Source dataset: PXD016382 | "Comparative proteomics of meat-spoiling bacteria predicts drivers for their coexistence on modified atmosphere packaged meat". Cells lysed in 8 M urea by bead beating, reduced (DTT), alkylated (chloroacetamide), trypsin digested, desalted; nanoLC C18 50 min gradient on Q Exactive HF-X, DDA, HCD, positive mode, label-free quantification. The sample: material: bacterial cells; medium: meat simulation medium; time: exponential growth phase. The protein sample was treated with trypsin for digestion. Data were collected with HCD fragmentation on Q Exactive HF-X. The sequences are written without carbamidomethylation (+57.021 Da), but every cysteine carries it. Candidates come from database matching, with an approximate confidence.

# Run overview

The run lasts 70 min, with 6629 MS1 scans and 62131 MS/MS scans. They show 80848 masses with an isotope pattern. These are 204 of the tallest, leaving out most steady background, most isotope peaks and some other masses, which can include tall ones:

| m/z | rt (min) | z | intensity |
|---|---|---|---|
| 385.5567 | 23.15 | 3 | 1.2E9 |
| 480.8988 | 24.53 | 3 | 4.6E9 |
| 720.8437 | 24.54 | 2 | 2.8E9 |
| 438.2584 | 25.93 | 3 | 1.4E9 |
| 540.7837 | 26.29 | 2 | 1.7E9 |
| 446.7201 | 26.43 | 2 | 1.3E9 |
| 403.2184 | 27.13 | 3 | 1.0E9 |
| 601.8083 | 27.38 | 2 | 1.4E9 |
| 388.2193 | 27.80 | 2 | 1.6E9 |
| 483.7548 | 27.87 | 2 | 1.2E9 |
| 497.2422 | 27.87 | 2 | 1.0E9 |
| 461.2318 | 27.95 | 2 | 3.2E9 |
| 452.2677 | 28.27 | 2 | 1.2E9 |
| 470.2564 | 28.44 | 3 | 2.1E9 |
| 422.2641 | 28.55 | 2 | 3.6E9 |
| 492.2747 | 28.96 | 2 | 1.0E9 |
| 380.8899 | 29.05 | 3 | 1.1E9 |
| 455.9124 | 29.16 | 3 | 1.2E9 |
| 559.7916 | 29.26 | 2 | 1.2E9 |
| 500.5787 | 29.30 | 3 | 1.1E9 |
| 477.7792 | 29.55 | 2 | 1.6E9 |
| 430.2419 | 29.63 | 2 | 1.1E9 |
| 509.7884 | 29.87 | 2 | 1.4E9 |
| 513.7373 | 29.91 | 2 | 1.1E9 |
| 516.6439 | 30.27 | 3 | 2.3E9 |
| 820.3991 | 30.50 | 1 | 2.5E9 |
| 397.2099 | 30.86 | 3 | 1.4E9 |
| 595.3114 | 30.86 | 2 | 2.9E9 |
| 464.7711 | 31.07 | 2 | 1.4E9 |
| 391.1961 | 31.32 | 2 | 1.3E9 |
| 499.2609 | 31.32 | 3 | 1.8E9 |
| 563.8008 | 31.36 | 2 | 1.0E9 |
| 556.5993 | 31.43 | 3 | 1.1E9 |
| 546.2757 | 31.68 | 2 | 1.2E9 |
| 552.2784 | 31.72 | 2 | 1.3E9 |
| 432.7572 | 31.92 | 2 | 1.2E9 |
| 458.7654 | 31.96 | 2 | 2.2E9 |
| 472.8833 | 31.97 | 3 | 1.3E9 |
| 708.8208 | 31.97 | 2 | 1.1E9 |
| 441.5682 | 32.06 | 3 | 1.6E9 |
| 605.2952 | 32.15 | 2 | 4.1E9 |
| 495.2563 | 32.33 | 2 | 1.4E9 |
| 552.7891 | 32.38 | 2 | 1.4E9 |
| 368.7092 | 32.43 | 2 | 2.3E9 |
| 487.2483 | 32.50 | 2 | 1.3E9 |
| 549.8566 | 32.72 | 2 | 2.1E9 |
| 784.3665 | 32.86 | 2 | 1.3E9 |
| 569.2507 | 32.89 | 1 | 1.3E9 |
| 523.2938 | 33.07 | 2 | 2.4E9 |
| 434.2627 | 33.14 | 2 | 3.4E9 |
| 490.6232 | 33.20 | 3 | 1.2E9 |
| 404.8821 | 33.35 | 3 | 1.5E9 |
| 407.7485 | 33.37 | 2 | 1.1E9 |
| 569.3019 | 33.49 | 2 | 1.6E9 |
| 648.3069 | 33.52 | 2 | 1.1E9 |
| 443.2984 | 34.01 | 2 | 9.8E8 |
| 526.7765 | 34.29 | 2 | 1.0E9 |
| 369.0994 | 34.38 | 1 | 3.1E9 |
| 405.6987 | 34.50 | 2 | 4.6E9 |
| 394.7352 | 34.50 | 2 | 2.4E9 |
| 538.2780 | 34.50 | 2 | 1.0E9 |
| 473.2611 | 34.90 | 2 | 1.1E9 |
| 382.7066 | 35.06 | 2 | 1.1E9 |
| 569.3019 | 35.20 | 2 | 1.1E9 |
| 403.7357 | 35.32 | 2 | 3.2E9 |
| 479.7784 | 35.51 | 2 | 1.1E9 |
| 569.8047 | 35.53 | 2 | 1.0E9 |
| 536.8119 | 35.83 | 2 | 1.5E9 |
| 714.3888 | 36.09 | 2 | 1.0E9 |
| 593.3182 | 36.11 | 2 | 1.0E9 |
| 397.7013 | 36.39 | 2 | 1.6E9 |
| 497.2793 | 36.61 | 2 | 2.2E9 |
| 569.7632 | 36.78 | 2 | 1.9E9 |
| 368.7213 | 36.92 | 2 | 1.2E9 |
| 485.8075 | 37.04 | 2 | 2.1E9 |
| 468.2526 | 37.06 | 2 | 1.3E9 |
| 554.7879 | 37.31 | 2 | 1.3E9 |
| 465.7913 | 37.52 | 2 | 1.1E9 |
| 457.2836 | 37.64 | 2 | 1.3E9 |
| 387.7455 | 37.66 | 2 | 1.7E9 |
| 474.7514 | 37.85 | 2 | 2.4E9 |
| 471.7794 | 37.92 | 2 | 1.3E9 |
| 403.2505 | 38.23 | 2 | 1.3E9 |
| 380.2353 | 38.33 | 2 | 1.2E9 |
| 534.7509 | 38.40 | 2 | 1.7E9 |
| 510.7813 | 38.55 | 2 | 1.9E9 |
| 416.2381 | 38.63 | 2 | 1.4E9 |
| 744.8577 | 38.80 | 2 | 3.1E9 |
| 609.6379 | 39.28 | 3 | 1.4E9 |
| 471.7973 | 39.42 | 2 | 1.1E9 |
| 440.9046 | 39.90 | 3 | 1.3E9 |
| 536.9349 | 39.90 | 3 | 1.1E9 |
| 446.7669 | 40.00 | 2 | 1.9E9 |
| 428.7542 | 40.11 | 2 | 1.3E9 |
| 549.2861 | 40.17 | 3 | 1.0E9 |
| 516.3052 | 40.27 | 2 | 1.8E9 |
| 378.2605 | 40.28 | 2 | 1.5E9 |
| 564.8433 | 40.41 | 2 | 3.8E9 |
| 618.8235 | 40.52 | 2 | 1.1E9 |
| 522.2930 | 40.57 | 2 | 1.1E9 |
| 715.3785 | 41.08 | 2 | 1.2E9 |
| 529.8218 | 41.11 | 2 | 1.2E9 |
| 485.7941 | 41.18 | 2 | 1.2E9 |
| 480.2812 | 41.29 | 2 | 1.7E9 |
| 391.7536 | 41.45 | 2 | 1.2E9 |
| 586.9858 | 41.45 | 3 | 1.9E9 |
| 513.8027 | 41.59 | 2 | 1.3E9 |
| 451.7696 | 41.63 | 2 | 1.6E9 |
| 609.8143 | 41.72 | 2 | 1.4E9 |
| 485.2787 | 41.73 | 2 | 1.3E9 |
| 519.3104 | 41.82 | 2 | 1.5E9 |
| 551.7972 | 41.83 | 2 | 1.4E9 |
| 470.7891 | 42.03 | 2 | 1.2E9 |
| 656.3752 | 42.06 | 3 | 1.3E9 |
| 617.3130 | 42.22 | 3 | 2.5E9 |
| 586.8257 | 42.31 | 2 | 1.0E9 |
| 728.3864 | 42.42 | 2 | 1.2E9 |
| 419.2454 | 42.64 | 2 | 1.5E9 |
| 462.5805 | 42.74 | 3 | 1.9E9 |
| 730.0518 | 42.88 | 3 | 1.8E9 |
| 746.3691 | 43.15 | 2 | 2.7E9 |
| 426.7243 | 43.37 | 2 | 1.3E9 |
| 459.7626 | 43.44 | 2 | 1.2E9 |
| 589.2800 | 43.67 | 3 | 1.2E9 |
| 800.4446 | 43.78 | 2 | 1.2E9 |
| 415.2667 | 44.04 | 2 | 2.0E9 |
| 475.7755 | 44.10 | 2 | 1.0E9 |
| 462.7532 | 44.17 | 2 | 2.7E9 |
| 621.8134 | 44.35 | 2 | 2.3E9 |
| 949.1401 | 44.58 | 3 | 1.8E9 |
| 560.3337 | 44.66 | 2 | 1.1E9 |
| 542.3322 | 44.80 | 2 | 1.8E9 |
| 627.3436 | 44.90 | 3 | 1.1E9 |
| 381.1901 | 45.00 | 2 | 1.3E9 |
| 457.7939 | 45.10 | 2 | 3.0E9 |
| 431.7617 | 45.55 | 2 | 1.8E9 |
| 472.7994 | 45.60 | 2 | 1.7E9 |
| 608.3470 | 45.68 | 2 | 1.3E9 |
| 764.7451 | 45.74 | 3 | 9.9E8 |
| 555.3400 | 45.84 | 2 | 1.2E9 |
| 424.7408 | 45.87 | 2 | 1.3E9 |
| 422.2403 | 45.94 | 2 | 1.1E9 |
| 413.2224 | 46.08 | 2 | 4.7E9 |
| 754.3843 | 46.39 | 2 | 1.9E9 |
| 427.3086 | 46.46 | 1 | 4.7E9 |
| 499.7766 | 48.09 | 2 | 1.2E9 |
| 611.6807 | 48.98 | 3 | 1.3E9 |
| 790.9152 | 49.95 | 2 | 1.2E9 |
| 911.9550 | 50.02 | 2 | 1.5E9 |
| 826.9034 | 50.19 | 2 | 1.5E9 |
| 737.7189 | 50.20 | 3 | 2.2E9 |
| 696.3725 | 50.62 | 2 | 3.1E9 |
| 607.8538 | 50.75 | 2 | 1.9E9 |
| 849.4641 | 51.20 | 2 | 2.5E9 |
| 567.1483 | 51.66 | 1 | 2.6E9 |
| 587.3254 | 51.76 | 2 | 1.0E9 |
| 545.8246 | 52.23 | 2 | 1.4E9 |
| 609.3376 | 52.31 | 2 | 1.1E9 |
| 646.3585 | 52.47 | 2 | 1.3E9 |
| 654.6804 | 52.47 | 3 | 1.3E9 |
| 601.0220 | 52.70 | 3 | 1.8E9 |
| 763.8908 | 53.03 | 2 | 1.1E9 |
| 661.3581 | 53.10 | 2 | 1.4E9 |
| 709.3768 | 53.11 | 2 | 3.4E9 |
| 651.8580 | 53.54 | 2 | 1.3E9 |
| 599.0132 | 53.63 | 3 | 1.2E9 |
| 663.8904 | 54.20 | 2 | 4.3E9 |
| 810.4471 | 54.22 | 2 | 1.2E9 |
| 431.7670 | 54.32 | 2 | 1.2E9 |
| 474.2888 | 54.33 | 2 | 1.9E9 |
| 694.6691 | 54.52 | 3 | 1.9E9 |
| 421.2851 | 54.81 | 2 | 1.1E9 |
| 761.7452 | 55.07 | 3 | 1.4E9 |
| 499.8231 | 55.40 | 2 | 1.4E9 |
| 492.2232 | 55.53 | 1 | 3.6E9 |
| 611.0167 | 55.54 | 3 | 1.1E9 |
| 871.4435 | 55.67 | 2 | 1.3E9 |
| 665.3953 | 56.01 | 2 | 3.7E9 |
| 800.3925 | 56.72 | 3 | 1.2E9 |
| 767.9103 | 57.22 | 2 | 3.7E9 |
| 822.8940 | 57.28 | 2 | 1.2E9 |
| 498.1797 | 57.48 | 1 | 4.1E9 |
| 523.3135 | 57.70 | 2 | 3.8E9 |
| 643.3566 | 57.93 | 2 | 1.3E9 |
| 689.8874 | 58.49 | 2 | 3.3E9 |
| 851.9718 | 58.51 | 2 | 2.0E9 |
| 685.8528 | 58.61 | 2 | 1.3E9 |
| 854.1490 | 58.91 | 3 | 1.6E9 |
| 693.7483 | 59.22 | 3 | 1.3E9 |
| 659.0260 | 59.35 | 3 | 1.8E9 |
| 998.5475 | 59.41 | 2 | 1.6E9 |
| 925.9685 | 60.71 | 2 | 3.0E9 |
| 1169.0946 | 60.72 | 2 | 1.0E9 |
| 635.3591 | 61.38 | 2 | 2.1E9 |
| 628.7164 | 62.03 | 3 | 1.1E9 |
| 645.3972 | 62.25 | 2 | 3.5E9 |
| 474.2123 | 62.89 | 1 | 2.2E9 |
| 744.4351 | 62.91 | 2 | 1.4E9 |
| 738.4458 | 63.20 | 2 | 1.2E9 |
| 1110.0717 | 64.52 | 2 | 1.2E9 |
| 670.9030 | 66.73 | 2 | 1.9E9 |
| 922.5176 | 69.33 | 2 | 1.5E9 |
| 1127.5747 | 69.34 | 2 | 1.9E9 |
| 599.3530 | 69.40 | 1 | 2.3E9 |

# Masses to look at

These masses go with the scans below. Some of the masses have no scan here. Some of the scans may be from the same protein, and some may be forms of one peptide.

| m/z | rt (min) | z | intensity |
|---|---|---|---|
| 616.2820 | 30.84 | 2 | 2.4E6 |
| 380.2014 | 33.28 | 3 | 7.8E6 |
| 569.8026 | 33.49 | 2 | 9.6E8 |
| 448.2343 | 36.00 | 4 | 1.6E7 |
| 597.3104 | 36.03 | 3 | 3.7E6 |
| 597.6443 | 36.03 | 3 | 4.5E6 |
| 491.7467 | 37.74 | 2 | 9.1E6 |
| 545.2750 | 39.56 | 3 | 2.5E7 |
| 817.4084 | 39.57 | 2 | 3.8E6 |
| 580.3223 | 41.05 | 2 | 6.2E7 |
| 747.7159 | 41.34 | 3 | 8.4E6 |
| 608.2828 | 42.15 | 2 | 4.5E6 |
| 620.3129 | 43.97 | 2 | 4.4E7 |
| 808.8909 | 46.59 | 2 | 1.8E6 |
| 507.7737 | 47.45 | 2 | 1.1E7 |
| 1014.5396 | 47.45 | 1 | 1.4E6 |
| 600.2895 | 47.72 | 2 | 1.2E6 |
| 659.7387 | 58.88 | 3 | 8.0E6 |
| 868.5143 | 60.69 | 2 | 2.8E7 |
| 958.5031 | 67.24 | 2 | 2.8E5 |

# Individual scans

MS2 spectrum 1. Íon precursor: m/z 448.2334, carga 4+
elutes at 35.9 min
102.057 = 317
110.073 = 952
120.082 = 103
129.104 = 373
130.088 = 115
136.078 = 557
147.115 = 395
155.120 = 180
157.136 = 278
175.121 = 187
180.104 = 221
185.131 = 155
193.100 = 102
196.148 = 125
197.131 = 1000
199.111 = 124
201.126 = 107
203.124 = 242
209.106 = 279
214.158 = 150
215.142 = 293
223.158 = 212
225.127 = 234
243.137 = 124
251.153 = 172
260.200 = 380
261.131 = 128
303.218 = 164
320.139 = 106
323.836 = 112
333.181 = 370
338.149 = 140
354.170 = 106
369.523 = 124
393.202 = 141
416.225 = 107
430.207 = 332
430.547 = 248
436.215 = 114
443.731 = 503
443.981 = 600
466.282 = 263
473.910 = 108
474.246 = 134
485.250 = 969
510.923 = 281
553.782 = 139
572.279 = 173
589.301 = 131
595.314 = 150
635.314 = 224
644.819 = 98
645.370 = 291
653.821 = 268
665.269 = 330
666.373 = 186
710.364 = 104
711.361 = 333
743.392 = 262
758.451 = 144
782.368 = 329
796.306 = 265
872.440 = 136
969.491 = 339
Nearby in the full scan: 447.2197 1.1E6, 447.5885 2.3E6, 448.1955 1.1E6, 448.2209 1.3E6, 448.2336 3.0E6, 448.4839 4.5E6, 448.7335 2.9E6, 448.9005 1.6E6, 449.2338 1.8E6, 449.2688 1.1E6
Fragment annotation:
ion	m/z
y1 +R	175.121
y2 +K	303.218
y3 +Y	466.282
y6 +GGY	743.392
y7 +E	872.440
y8 +P	969.491
y8++	485.250
y8+++	323.836
y9++ +H	553.782
y9+++	369.523
y10++ +A	589.301
y10+++	393.202
y11++ +E	653.821
y11+++	436.215
y12++ +L	710.364
y12+++	473.910
y11-H2O++	644.819
b2-NH3	225.127
b3-NH3	354.170
b5-H2O	595.314
b11-H2O++	572.279
a2	214.158
precursor-H2O++++	443.731
precursor-NH3++++	443.981
EAH-H2O internal	320.139
EAH internal	338.149
Imm-E	102.057
Imm-H	110.073
Imm-Y	136.078
y12+++ iso1	474.246
Peptide: QLELEAHPEGGYYKR
ID confidence: 99%

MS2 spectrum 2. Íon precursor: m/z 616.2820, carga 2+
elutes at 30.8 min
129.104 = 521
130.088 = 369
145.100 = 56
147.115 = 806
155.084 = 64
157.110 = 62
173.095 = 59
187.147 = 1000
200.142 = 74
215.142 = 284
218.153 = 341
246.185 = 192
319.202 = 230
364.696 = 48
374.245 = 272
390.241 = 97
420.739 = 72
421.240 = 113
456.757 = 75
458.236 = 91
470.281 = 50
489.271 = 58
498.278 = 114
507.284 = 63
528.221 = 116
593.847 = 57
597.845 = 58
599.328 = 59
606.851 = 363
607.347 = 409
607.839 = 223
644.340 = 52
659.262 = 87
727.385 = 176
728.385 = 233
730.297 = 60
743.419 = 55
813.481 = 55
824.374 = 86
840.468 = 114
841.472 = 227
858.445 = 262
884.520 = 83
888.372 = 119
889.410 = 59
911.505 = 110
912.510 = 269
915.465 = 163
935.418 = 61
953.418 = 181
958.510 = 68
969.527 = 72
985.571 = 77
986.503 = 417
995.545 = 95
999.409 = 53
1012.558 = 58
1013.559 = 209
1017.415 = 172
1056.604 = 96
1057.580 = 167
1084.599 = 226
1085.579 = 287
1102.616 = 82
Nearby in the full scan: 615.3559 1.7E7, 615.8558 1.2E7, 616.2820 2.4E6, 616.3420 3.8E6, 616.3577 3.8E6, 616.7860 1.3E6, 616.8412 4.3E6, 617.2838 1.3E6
Fragment annotation:
ion	m/z
y1 +K	147.115
y4 +SM(ox)M(ox)	528.221
y5 +M	659.262
y6 +A	730.297
y8 +GT	888.372
y9 +E	1017.415
b2 +TI	215.142
y1-H2O	129.104
y1-NH3	130.088
y8-CH4SO	824.374
y9-CH4SO	953.418
y9-H2O	999.409
a2	187.147
Peptide: TIEGTAMSM(ox)M(ox)K
ID confidence: 80%
Other possibilities: TIEGTAM(ox)SMM(ox)K (10%); TIEGTAM(ox)SM(ox)MK (10%)
Same sequence; the site is what is uncertain.
Further peaks fit a co-eluting peptide: RIAEEAGLATAK, charge 2, m/z 615.36; its peaks: y2 218.153, y3 319.202, y4 390.241, b4 470.281, b7 727.385, b8 840.468, b9 911.505, b10 1012.558

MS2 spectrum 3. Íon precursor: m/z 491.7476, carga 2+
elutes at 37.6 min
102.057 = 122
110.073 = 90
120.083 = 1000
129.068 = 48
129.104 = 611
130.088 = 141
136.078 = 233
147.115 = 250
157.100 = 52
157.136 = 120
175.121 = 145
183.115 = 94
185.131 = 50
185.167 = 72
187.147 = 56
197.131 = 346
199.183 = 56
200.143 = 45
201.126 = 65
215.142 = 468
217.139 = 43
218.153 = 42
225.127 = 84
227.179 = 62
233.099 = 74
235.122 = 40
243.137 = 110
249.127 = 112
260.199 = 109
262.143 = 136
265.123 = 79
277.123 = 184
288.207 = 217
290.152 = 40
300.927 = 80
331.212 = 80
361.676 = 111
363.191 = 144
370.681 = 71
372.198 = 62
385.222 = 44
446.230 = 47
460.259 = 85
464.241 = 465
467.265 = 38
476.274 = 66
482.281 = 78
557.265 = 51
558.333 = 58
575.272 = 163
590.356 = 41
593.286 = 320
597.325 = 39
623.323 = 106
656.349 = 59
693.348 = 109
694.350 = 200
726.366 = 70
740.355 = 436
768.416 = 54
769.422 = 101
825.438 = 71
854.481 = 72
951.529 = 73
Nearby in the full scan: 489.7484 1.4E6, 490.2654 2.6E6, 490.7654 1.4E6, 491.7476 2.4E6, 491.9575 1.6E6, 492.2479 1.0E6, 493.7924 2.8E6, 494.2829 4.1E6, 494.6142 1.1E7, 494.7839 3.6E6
Fragment annotation:
ion	m/z
y1 +K	147.115
y2 +D	262.143
y3 +T	363.191
y4 +T	464.241
y5 +E	593.286
y6 +F	740.355
y6++	370.681
b2 +EL	243.137
y1-H2O	129.104
y1-NH3	130.088
y4-H2O	446.230
y5-H2O	575.272
y6-H2O++	361.676
b2-H2O	225.127
b3-H2O	372.198
a1	102.057
a2	215.142
FE-CO internal	249.127
FE internal	277.123
Imm-F	120.083
Peptide: ELFETTDK
ID confidence: 99%

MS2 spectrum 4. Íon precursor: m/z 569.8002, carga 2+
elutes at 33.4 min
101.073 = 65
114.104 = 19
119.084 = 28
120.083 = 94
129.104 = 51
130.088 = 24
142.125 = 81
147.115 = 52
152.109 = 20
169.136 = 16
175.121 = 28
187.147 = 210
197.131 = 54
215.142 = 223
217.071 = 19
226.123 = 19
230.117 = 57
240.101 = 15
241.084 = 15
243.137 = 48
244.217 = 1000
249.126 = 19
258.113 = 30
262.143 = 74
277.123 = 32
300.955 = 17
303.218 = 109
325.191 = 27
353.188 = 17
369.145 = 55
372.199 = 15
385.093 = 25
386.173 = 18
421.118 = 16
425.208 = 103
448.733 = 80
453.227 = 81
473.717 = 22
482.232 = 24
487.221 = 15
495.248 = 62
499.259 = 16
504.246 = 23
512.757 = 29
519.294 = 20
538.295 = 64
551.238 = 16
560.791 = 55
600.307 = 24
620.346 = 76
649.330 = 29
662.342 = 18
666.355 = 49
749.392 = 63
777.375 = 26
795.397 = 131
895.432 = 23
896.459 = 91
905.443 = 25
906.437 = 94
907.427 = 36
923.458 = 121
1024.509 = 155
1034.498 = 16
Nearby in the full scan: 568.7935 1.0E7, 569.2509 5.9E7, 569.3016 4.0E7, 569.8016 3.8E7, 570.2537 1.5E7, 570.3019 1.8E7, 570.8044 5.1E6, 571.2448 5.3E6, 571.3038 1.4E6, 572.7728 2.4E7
Relative to scan 3, this peptide measures about 156.11 Da heavier. Shared peaks include scan 3's b2. Shifted by that mass: that scan's y1 to 303.218 (y2 here), y3 to 519.294 (y4 here), y4 to 620.346 (y5 here), y5 to 749.392 (y6 here), y6 to 896.459 (y7 here).
Fragment annotation:
ion	m/z
y1 +R	175.121
y2 +K	303.218
y4 +TD	519.294
y5 +T	620.346
y6 +E	749.392
y7 +F	896.459
y7++	448.733
b2 +EL	243.137
b3-H2O	372.199
a2	215.142
precursor-H2O++	560.791
Imm-F	120.083
Peptide: ELFETTDKR
ID confidence: 95%
Further peaks fit a co-eluting peptide: ITQEQLYDK, charge 2, m/z 569.30; its peaks: y1 147.115, y2 262.143, y3 425.208, y4 538.295, b5 600.307, y5 666.355, y6 795.397, y7 923.458, y8 1024.509

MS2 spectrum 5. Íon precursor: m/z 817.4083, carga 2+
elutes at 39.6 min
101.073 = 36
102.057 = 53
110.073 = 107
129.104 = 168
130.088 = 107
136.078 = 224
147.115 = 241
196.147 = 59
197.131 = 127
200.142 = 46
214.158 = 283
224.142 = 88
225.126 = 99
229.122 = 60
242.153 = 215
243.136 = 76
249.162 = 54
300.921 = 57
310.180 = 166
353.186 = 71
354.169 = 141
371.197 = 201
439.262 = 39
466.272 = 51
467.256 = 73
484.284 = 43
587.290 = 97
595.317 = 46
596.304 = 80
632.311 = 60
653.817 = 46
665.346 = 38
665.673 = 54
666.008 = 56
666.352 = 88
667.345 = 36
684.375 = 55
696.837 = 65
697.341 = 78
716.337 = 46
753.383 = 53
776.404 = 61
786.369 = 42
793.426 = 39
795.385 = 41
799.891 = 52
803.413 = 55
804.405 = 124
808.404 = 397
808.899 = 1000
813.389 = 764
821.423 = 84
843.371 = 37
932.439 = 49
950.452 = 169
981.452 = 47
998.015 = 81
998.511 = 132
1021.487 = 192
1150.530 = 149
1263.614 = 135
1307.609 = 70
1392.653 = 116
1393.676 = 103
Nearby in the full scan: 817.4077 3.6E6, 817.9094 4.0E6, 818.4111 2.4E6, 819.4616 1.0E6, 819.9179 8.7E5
Relative to scan 1, this peptide measures about 156.10 Da lighter. Moved by the same mass: that scan's y2 to 147.115 (y1 here), y3 to 310.180 (y2 here), y6 to 587.290 (y5 here), y7 to 716.337 (y6 here), y8 to 813.389 (y7 here).
Fragment annotation:
ion	m/z
y1 +K	147.115
y2 +Y	310.180
y5 +GGY	587.290
y6 +E	716.337
y7 +P	813.389
y8 +H	950.452
y9 +A	1021.487
y10 +E	1150.530
y11 +L	1263.614
y11++	632.311
y12 +E	1392.653
y12++	696.837
y13++ +L	753.383
b2 +QL	242.153
b3 +E	371.197
b4 +L	484.284
b7 +EAH	821.423
y1-H2O	129.104
y1-NH3	130.088
y7-H2O	795.385
y8-H2O	932.439
b2-H2O	224.142
b2-NH3	225.126
b3-H2O	353.186
b3-NH3	354.169
b4-H2O	466.272
b4-NH3	467.256
b5-H2O	595.317
b5-NH3	596.304
b6-H2O	666.352
b6-NH3	667.345
b7-H2O	803.413
b7-NH3	804.405
b12-NH3	1307.609
b12-H2O++	653.817
a1	101.073
a2	214.158
a7	793.426
precursor-H2O++	808.404
precursor-NH3++	808.899
LE internal	243.136
Imm-E	102.057
Imm-H	110.073
Imm-Y	136.078
y12++ iso1	697.341
Peptide: QLELEAHPEGGYYK
ID confidence: 99%

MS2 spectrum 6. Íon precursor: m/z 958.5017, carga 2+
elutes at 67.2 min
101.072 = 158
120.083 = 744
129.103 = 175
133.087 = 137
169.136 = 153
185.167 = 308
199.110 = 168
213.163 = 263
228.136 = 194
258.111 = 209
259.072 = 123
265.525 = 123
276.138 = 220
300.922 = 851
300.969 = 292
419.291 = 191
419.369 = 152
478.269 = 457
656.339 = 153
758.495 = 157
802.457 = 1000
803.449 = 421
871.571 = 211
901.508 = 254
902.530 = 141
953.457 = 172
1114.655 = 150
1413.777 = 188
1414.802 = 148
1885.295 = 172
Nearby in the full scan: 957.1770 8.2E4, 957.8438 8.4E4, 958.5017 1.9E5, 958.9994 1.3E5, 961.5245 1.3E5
Fragment annotation: none
Peptide: unknown

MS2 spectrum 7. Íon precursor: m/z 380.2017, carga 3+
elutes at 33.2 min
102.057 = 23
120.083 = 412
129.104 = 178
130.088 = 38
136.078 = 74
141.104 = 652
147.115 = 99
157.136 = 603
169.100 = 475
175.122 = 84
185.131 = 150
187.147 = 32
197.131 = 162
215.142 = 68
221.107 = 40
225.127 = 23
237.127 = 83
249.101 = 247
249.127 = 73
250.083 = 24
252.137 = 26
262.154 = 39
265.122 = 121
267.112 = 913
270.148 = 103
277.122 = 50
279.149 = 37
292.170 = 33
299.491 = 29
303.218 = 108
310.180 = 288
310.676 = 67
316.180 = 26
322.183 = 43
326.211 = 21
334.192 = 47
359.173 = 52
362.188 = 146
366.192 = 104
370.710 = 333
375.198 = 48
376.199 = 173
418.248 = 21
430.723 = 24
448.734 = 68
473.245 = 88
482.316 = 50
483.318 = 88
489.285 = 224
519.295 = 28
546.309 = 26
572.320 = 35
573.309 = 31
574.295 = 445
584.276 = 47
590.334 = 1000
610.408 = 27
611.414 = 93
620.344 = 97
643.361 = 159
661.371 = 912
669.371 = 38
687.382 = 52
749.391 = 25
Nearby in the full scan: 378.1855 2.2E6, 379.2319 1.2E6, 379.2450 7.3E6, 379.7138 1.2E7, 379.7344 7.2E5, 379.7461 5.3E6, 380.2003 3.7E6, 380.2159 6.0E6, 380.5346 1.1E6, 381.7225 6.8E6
Same neutral mass as scan 4, at another charge and at about the same time. Shared peaks include that scan's y1, y2, y4, y5, y6 and y7++.
Fragment annotation:
ion	m/z
y1 +R	175.122
y2 +K	303.218
y3 +D	418.248
y4 +T	519.295
y5 +T	620.344
y5++	310.676
y6 +E	749.391
y6++	375.198
y7++ +F	448.734
y7+++	299.491
y6-H2O++	366.192
b2-H2O	225.127
a1	102.057
a2	215.142
Imm-F	120.083
Peptide: ELFETTDKR
ID confidence: 90%

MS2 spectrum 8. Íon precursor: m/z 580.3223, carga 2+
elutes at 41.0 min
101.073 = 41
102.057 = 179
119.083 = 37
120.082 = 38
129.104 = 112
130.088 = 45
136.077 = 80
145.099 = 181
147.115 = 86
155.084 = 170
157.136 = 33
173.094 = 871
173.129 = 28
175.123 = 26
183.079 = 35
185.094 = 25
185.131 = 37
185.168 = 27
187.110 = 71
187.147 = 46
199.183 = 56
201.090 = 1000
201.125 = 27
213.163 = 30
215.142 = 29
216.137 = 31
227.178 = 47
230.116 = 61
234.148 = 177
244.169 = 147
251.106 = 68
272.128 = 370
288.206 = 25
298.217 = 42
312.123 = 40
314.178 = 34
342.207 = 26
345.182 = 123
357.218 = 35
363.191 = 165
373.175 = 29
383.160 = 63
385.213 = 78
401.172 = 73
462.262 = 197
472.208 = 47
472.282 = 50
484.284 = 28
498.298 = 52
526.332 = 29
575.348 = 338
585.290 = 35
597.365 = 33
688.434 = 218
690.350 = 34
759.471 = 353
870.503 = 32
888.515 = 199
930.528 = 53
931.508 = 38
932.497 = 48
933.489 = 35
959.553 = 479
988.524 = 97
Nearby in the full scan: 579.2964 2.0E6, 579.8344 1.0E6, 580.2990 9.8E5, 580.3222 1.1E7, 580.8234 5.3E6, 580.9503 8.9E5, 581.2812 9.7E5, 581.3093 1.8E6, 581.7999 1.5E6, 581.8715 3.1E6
Fragment annotation:
ion	m/z
y1 +K	147.115
y2 +S	234.148
y3 +E	363.191
y4 +V	462.262
y5 +L	575.348
y6 +I	688.434
y7 +A	759.471
y8 +E	888.515
y9 +A	959.553
b2 +AE	201.090
b3 +A	272.128
b4 +E	401.172
b5 +A	472.208
b6 +I	585.290
y1-H2O	129.104
y1-NH3	130.088
y2-H2O	216.137
y3-H2O	345.182
y8-H2O	870.503
b2-H2O	183.079
b4-H2O	383.160
a2	173.094
a4	373.175
AI-CO internal	157.136
AI internal	185.131
LV-CO internal	185.168
IL-CO internal	199.183
LV internal	213.163
IL internal	227.178
AIL internal	298.217
EAI internal	314.178
LVE internal	342.207
AEAI internal	385.213
Imm-E	102.057
Peptide: AEAEAILVESK
ID confidence: 99%

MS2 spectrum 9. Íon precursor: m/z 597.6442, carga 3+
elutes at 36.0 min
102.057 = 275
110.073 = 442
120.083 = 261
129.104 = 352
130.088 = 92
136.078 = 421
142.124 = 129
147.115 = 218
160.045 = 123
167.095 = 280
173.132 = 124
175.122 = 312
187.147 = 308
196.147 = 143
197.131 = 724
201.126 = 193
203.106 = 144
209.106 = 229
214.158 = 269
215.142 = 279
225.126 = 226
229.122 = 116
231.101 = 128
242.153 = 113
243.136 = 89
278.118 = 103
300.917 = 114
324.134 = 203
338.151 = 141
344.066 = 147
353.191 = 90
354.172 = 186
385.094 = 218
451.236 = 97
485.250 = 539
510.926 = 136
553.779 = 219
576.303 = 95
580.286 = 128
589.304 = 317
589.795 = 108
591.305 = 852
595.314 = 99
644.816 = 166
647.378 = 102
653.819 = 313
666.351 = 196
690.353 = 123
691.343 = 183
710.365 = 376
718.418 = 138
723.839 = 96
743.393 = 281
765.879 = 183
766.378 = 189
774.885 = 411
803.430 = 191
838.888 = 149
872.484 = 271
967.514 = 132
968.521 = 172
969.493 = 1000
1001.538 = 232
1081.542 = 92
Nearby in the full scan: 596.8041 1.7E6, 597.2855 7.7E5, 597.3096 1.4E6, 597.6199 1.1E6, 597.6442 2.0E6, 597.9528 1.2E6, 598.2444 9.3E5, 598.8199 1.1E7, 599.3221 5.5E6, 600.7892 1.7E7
Fragment annotation:
ion	m/z
y1 +R	175.122
y6	743.393
y8 +PE	969.493
y8++	485.250
y9++ +H	553.779
y10++ +A	589.304
y11++ +E	653.819
y12++ +L	710.365
y13++ +E	774.885
b2 +QL	242.153
y11-H2O++	644.816
y13-H2O++	765.879
y13-NH3++	766.378
b2-NH3	225.126
b3-NH3	354.172
b5-H2O	595.314
b6-H2O	666.351
b8-NH3++	451.236
a2	214.158
precursor-H2O+++	591.305
AH internal	209.106
LE-CO internal	215.142
LE internal	243.136
GGY internal	278.118
EAH internal	338.151
Imm-E	102.057
Imm-H	110.073
Imm-Y	136.078
Peptide: QLELEAHPEGGYYKR selected as M+1
ID confidence: 99%

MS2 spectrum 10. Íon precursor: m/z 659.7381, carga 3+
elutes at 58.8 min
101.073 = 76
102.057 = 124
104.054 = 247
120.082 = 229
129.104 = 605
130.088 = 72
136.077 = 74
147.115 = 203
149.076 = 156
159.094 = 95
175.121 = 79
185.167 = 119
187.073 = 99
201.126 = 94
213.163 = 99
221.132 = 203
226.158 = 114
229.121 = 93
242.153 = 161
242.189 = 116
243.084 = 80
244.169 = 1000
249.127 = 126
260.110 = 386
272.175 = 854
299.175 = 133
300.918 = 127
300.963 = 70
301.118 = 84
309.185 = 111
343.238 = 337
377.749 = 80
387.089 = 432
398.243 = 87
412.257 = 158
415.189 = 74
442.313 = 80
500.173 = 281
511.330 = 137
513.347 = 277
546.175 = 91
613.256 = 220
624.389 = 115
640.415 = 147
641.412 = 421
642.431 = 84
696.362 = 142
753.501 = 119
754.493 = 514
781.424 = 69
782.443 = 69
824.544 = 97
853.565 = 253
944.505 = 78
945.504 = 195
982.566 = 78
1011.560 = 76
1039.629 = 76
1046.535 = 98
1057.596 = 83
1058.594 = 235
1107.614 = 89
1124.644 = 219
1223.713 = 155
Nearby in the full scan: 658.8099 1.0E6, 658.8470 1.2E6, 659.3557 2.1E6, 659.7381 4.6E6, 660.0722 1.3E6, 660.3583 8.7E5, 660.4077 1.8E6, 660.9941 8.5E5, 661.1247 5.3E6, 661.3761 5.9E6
Fragment annotation:
ion	m/z
y1 +K	147.115
y2 +P	244.169
y3 +V	343.238
y4 +V	442.313
y5 +A	513.347
y6 +Q	641.412
y7 +L	754.493
y7++	377.749
y8 +V	853.565
y10 +GE	1039.629
b2 +IK	242.189
b6	640.415
b7 +L	753.501
b11	1124.644
b12 +V	1223.713
y1-H2O	129.104
y1-NH3	130.088
y2-H2O	226.158
b11-NH3	1107.614
LAN internal	299.175
NGE internal	301.118
QAVV internal	398.243
Imm-Q	101.073
Imm-E	102.057
Peptide: IKLGLDLANGEVLQAVVPK
ID confidence: 99%

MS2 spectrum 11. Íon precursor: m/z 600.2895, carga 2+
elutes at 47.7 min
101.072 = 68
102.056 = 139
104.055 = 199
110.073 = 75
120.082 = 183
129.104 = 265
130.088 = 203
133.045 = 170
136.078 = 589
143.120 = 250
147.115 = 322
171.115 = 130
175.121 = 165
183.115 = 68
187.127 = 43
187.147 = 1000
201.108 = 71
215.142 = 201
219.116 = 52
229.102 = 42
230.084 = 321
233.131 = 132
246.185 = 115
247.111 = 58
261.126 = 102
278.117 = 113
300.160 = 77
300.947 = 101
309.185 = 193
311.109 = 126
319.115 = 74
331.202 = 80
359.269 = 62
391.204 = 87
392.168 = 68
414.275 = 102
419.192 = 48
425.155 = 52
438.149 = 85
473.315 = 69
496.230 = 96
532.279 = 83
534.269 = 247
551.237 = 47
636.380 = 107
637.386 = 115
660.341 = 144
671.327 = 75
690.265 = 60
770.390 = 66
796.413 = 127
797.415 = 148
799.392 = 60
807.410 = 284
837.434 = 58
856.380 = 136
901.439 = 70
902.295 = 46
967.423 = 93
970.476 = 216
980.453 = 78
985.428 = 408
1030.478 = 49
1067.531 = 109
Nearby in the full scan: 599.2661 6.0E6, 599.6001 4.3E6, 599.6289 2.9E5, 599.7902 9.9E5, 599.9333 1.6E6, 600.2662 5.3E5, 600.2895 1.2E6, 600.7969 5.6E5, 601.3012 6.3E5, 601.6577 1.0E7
Fragment annotation:
ion	m/z
y1 +K	147.115
y4 +SMM	496.230
y8	856.380
y9 +E	985.428
b2 +TI	215.142
y1-H2O	129.104
y1-NH3	130.088
y2-NH3	261.126
y3-NH3	392.168
y9-H2O	967.423
a2	187.147
IEG internal	300.160
Imm-E	102.056
Imm-M	104.055
Peptide: TIEGTAMSMMK
ID confidence: 90%

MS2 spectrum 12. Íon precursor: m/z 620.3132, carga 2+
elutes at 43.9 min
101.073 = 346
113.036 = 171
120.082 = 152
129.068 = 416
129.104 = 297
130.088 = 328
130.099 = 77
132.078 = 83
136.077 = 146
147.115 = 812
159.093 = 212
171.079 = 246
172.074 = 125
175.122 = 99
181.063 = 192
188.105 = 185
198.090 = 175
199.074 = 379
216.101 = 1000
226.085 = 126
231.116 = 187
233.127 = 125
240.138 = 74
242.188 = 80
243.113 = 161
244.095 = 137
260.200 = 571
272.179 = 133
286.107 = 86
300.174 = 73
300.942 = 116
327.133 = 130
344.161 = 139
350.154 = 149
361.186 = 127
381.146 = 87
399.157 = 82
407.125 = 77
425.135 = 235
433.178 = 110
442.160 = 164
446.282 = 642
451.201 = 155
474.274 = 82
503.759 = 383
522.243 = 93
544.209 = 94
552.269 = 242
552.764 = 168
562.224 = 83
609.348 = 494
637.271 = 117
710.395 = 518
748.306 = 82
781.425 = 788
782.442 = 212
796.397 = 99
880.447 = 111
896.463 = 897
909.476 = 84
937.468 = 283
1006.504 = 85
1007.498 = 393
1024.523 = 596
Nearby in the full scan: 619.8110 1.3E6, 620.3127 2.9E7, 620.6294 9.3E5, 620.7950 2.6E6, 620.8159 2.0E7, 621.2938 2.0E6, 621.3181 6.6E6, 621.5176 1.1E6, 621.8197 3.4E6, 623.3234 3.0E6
Fragment annotation:
ion	m/z
y1 +K	147.115
y2 +I	260.200
y3 +W	446.282
y4 +Y	609.348
y5 +T	710.395
y7 +DA	896.463
y8 +Q	1024.523
b2 +TN	216.101
b3 +Q	344.161
y1-H2O	129.104
y1-NH3	130.088
y2-H2O	242.188
y8-H2O	1006.504
y8-NH3	1007.498
y8-H2O++	503.759
b2-H2O	198.090
b2-NH3	199.074
b3-NH3	327.133
b4-NH3	442.160
a2	188.105
NQ internal	243.113
QD internal	244.095
WI-CO internal	272.179
WI internal	300.174
YW internal	350.154
TYW internal	451.201
ATYW internal	522.243
Imm-Q	101.073
Imm-Y	136.077
Imm-W	159.093
Peptide: TNQDATYWIK
ID confidence: 99%
Further peaks fit a co-eluting peptide: DSTGVCFIGER, charge 2, m/z 620.79; its peaks: y1 175.122, y3 361.186, y4 474.274, y7 880.447, y8 937.468

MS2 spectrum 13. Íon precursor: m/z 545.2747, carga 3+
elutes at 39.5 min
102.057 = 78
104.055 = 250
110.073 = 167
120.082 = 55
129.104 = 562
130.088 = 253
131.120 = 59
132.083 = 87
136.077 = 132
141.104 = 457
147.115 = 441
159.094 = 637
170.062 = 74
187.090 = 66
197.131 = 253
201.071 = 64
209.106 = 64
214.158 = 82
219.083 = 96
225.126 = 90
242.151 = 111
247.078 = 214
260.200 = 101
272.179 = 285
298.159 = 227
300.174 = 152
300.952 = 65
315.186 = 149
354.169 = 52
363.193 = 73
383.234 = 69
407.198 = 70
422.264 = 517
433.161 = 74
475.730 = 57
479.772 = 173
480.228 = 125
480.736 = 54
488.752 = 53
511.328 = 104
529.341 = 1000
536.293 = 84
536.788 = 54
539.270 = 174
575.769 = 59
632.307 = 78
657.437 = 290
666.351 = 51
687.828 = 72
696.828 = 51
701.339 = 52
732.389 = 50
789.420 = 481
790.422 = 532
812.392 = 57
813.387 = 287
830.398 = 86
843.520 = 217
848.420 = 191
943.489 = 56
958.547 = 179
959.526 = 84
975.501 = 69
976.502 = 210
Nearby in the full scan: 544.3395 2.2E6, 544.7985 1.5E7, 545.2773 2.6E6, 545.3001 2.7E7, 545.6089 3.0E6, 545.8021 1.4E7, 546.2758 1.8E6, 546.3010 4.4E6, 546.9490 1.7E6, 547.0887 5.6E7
The same neutral mass as scan 5, at another charge and at about the same time. Recurring here: scan 5's b2, y1, y7, y11++ and y12++.
Fragment annotation:
ion	m/z
y1 +K	147.115
y7	813.387
y7++	407.198
y8++ +H	475.730
y10++ +EA	575.769
y11++ +L	632.307
y12++ +E	696.828
b2 +QL	242.151
y1-H2O	129.104
y1-NH3	130.088
y12-H2O++	687.828
b2-NH3	225.126
b3-NH3	354.169
b6-H2O	666.351
a2	214.158
precursor-H2O+++	539.270
Imm-E	102.057
Imm-H	110.073
Imm-Y	136.077
Peptide: QLELEAHPEGGYYK
ID confidence: 90%

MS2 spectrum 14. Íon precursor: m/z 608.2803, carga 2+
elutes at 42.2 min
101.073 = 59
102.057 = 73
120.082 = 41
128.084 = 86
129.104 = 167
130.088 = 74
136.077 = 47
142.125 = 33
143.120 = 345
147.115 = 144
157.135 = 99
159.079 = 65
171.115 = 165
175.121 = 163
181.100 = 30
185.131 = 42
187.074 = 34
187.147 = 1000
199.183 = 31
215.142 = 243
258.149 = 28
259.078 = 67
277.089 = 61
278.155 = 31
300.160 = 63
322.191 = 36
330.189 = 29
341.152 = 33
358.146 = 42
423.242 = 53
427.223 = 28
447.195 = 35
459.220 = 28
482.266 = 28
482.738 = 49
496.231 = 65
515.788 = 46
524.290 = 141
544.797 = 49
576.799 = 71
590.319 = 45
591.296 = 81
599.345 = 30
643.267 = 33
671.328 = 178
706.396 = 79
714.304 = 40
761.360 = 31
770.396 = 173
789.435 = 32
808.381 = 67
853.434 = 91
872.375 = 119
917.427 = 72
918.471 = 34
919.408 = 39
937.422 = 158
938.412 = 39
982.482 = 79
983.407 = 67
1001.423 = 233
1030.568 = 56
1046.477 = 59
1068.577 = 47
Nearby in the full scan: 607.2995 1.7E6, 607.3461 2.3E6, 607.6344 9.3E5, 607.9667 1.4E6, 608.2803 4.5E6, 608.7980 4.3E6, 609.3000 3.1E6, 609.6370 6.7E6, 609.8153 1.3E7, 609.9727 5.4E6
Relative to scan 11, the neutral mass is about 15.98 Da heavier. The peaks in common include scan 11's b2, y1 and y4. Moved by the same mass: scan 11's y8 to 872.375, y9 to 1001.423.
Fragment annotation:
ion	m/z
y1 +K	147.115
y2 +M	278.155
y4 +SM	496.231
y5 +M(ox)	643.267
y6 +A	714.304
y8 +GT	872.375
y9 +E	1001.423
b2 +TI	215.142
b9	938.412
y1-H2O	129.104
y1-NH3	130.088
y8-CH4SO	808.381
y9-CH4SO	937.422
y9-H2O	983.407
a2	187.147
Imm-E	102.057
Peptide: TIEGTAM(ox)SMMK
ID confidence: 90%
Further peaks fit a co-eluting peptide: GLEM(ox)VM(ox)TTFR, charge 2, m/z 608.80; its peaks: b2 171.115, y1 175.121, b3 300.160, y2 322.191, y3 423.242, b4 447.195, y4 524.290, y5 671.328, y6 770.396, y7 917.427, y8 1046.477

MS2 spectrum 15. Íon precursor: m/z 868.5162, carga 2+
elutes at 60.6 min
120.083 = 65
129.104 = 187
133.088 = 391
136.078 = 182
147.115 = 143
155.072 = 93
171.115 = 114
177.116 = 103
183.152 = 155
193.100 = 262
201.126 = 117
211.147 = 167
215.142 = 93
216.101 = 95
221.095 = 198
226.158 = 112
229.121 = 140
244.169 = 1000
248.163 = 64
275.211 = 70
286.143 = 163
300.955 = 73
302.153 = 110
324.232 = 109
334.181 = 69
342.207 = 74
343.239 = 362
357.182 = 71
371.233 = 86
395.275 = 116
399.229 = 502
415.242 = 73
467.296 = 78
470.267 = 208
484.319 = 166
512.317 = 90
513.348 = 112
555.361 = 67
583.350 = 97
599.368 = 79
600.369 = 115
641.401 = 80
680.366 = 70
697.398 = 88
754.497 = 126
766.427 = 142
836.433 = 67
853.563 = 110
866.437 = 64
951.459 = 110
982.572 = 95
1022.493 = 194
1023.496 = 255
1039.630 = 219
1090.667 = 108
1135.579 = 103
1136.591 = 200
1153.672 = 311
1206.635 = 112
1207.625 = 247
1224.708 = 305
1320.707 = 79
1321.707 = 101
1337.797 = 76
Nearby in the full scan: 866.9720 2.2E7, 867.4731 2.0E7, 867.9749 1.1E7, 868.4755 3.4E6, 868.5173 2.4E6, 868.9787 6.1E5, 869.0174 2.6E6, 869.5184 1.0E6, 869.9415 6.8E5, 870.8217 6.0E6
Compared with scan 10, the neutral mass is about 241.17 Da lighter. The peaks in common include that scan's y1, y2, y3, y5, y6, y7, y8 and y10. Shifted by that mass: that scan's b7 to 512.317 (b5 here).
Fragment annotation:
ion	m/z
y1 +K	147.115
y2 +P	244.169
y3 +V	343.239
y5 +AV	513.348
y6 +Q	641.401
y7 +L	754.497
y8 +V	853.563
y10 +GE	1039.630
y11 +N	1153.672
y12 +A	1224.708
y13 +L	1337.797
b2 +LG	171.115
b4 +LD	399.229
b5 +L	512.317
b6 +A	583.350
b7 +N	697.398
y1-H2O	129.104
y2-H2O	226.158
b7-NH3	680.366
b9-NH3	866.437
a4	371.233
a5	484.319
a6	555.361
LD-CO internal	201.126
LD internal	229.121
GLD internal	286.143
LDL internal	342.207
EVLQ internal	470.267
Peptide: LGLDLANGEVLQAVVPK
ID confidence: 98%

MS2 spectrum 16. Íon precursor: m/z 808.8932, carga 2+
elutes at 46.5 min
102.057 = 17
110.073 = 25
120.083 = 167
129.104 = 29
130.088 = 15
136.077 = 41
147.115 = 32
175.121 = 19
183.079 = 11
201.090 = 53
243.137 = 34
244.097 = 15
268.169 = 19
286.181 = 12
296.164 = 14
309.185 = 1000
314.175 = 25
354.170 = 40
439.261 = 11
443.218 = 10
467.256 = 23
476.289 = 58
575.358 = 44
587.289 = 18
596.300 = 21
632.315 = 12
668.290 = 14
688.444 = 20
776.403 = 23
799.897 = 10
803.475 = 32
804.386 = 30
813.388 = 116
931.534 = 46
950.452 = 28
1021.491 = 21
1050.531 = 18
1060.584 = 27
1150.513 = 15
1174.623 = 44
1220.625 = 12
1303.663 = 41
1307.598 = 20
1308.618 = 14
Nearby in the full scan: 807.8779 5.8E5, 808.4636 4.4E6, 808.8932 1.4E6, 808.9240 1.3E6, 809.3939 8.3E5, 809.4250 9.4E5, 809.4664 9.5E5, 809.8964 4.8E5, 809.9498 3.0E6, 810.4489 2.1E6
Against scan 5, this peptide measures about 17.03 Da lighter. Shared peaks include scan 5's y1, y5, y7, y8, y9, y10 and y11++. Shifted by that mass: scan 5's b3 to 354.170, b4 to 467.256, b7 to 804.386.
Fragment annotation:
ion	m/z
y1 +K	147.115
y5	587.289
y7 +PE	813.388
y8 +H	950.452
y9 +A	1021.491
y10 +E	1150.513
y11++ +L	632.315
b3 +(pyro)-QLE	354.170
b4 +L	467.256
b5 +E	596.300
b7 +AH	804.386
b12	1307.598
y1-H2O	129.104
y1-NH3	130.088
a4	439.261
a7	776.403
precursor-H2O++	799.897
Imm-E	102.057
Imm-H	110.073
Imm-Y	136.077
Peptide: (pyro)-QLELEAHPEGGYYK
ID confidence: 99%
Further peaks fit a co-eluting peptide: EAIENEQDIVSTIR, charge 2, m/z 808.92; its peaks: y1 175.121, b2 201.090, b3 314.175, b4 443.218, y4 476.289, y5 575.358, y6 688.444, y7 803.475, y8 931.534, y9 1060.584, y10 1174.623, y11 1303.663

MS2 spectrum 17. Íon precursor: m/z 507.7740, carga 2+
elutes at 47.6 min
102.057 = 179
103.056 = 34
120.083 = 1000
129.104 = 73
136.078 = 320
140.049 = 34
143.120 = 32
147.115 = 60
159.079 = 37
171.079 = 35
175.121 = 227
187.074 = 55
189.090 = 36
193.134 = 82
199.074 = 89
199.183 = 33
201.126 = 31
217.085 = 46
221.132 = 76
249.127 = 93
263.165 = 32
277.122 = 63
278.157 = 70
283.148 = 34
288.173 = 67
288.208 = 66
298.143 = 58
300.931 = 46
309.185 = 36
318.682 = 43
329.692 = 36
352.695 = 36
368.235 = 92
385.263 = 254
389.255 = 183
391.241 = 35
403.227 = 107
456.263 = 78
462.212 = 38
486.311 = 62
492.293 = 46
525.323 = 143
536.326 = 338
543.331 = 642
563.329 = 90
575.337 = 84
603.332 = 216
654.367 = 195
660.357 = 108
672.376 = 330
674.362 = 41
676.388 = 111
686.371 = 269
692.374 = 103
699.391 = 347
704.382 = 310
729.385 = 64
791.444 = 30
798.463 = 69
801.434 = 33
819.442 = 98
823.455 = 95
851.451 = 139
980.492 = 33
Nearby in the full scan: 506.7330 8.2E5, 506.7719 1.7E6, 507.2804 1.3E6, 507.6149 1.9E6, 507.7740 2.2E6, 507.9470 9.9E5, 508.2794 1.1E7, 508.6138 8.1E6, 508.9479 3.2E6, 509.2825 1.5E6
Fragment annotation:
ion	m/z
y1 +R	175.121
y2 +I	288.208
y3 +T	389.255
y4 +F	536.326
y5 +Y	699.391
y6 +V	798.463
b2 +ES	217.085
b2-H2O	199.074
b3-H2O	298.143
a1	102.057
a2	189.090
Imm-F	120.083
Imm-Y	136.078
Peptide: ESVYFTIR
ID confidence: 99%
Further peaks fit a co-eluting peptide: IRDAFTFEGTPIR, charge 3, m/z 508.28; its peaks: y3 385.263, b4 456.263, y4 486.311, y5 543.331, b5 603.332, y6 672.376, b6 704.382, y7 819.442, b7 851.451, b8 980.492

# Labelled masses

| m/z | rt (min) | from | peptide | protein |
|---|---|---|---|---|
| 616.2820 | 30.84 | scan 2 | TIEGTAMSM(ox)M(ox)K (site uncertain) | plsX |
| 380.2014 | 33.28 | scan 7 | ELFETTDKR | Cupin domain-containing protein (A0AAW9JYM2) |
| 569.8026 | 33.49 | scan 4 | ELFETTDKR | Cupin domain-containing protein (A0AAW9JYM2) |
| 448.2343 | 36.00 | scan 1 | QLELEAHPEGGYYKR | Cupin domain-containing protein (A0AAW9JYM2) |
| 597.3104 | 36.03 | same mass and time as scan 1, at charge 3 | QLELEAHPEGGYYKR | Cupin domain-containing protein (A0AAW9JYM2) |
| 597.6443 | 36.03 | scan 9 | QLELEAHPEGGYYKR selected as M+1 | Cupin domain-containing protein (A0AAW9JYM2) |
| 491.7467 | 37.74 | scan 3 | ELFETTDK | Cupin domain-containing protein (A0AAW9JYM2) |
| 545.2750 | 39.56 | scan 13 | QLELEAHPEGGYYK | Cupin domain-containing protein (A0AAW9JYM2) |
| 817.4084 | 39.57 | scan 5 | QLELEAHPEGGYYK | Cupin domain-containing protein (A0AAW9JYM2) |
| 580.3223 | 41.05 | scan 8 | AEAEAILVESK | plsX |
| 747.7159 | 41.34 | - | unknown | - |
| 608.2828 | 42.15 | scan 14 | TIEGTAM(ox)SMMK | plsX |
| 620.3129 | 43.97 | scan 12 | TNQDATYWIK | Cupin domain-containing protein (A0AAW9JYM2) |
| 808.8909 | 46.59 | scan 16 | (pyro)-QLELEAHPEGGYYK | Cupin domain-containing protein (A0AAW9JYM2) |
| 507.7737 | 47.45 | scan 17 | ESVYFTIR | plsX |
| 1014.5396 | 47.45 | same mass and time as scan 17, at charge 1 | ESVYFTIR | plsX |
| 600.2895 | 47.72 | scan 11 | TIEGTAMSMMK | plsX |
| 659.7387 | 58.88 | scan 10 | IKLGLDLANGEVLQAVVPK | Cupin domain-containing protein (A0AAW9JYM2) |
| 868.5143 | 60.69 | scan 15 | LGLDLANGEVLQAVVPK | Cupin domain-containing protein (A0AAW9JYM2) |
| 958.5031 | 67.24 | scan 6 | unknown | - |

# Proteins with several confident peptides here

- Scans 1, 3, 4, 5, 7, 9, 10, 12, 13, 15 and 16: 7 peptides of Cupin domain-containing protein (RAK27_03940, A0AAW9JYM2). These scans cover residues 2-26, 32-40 and 91-109 of its 169 residues.
- Scans 2, 8, 11, 14 and 17: 3 peptides of Phosphate acyltransferase (plsX, A0AAW9K0L1). These scans cover residues 235-245, 303-310 and 332-342 of its 346 residues.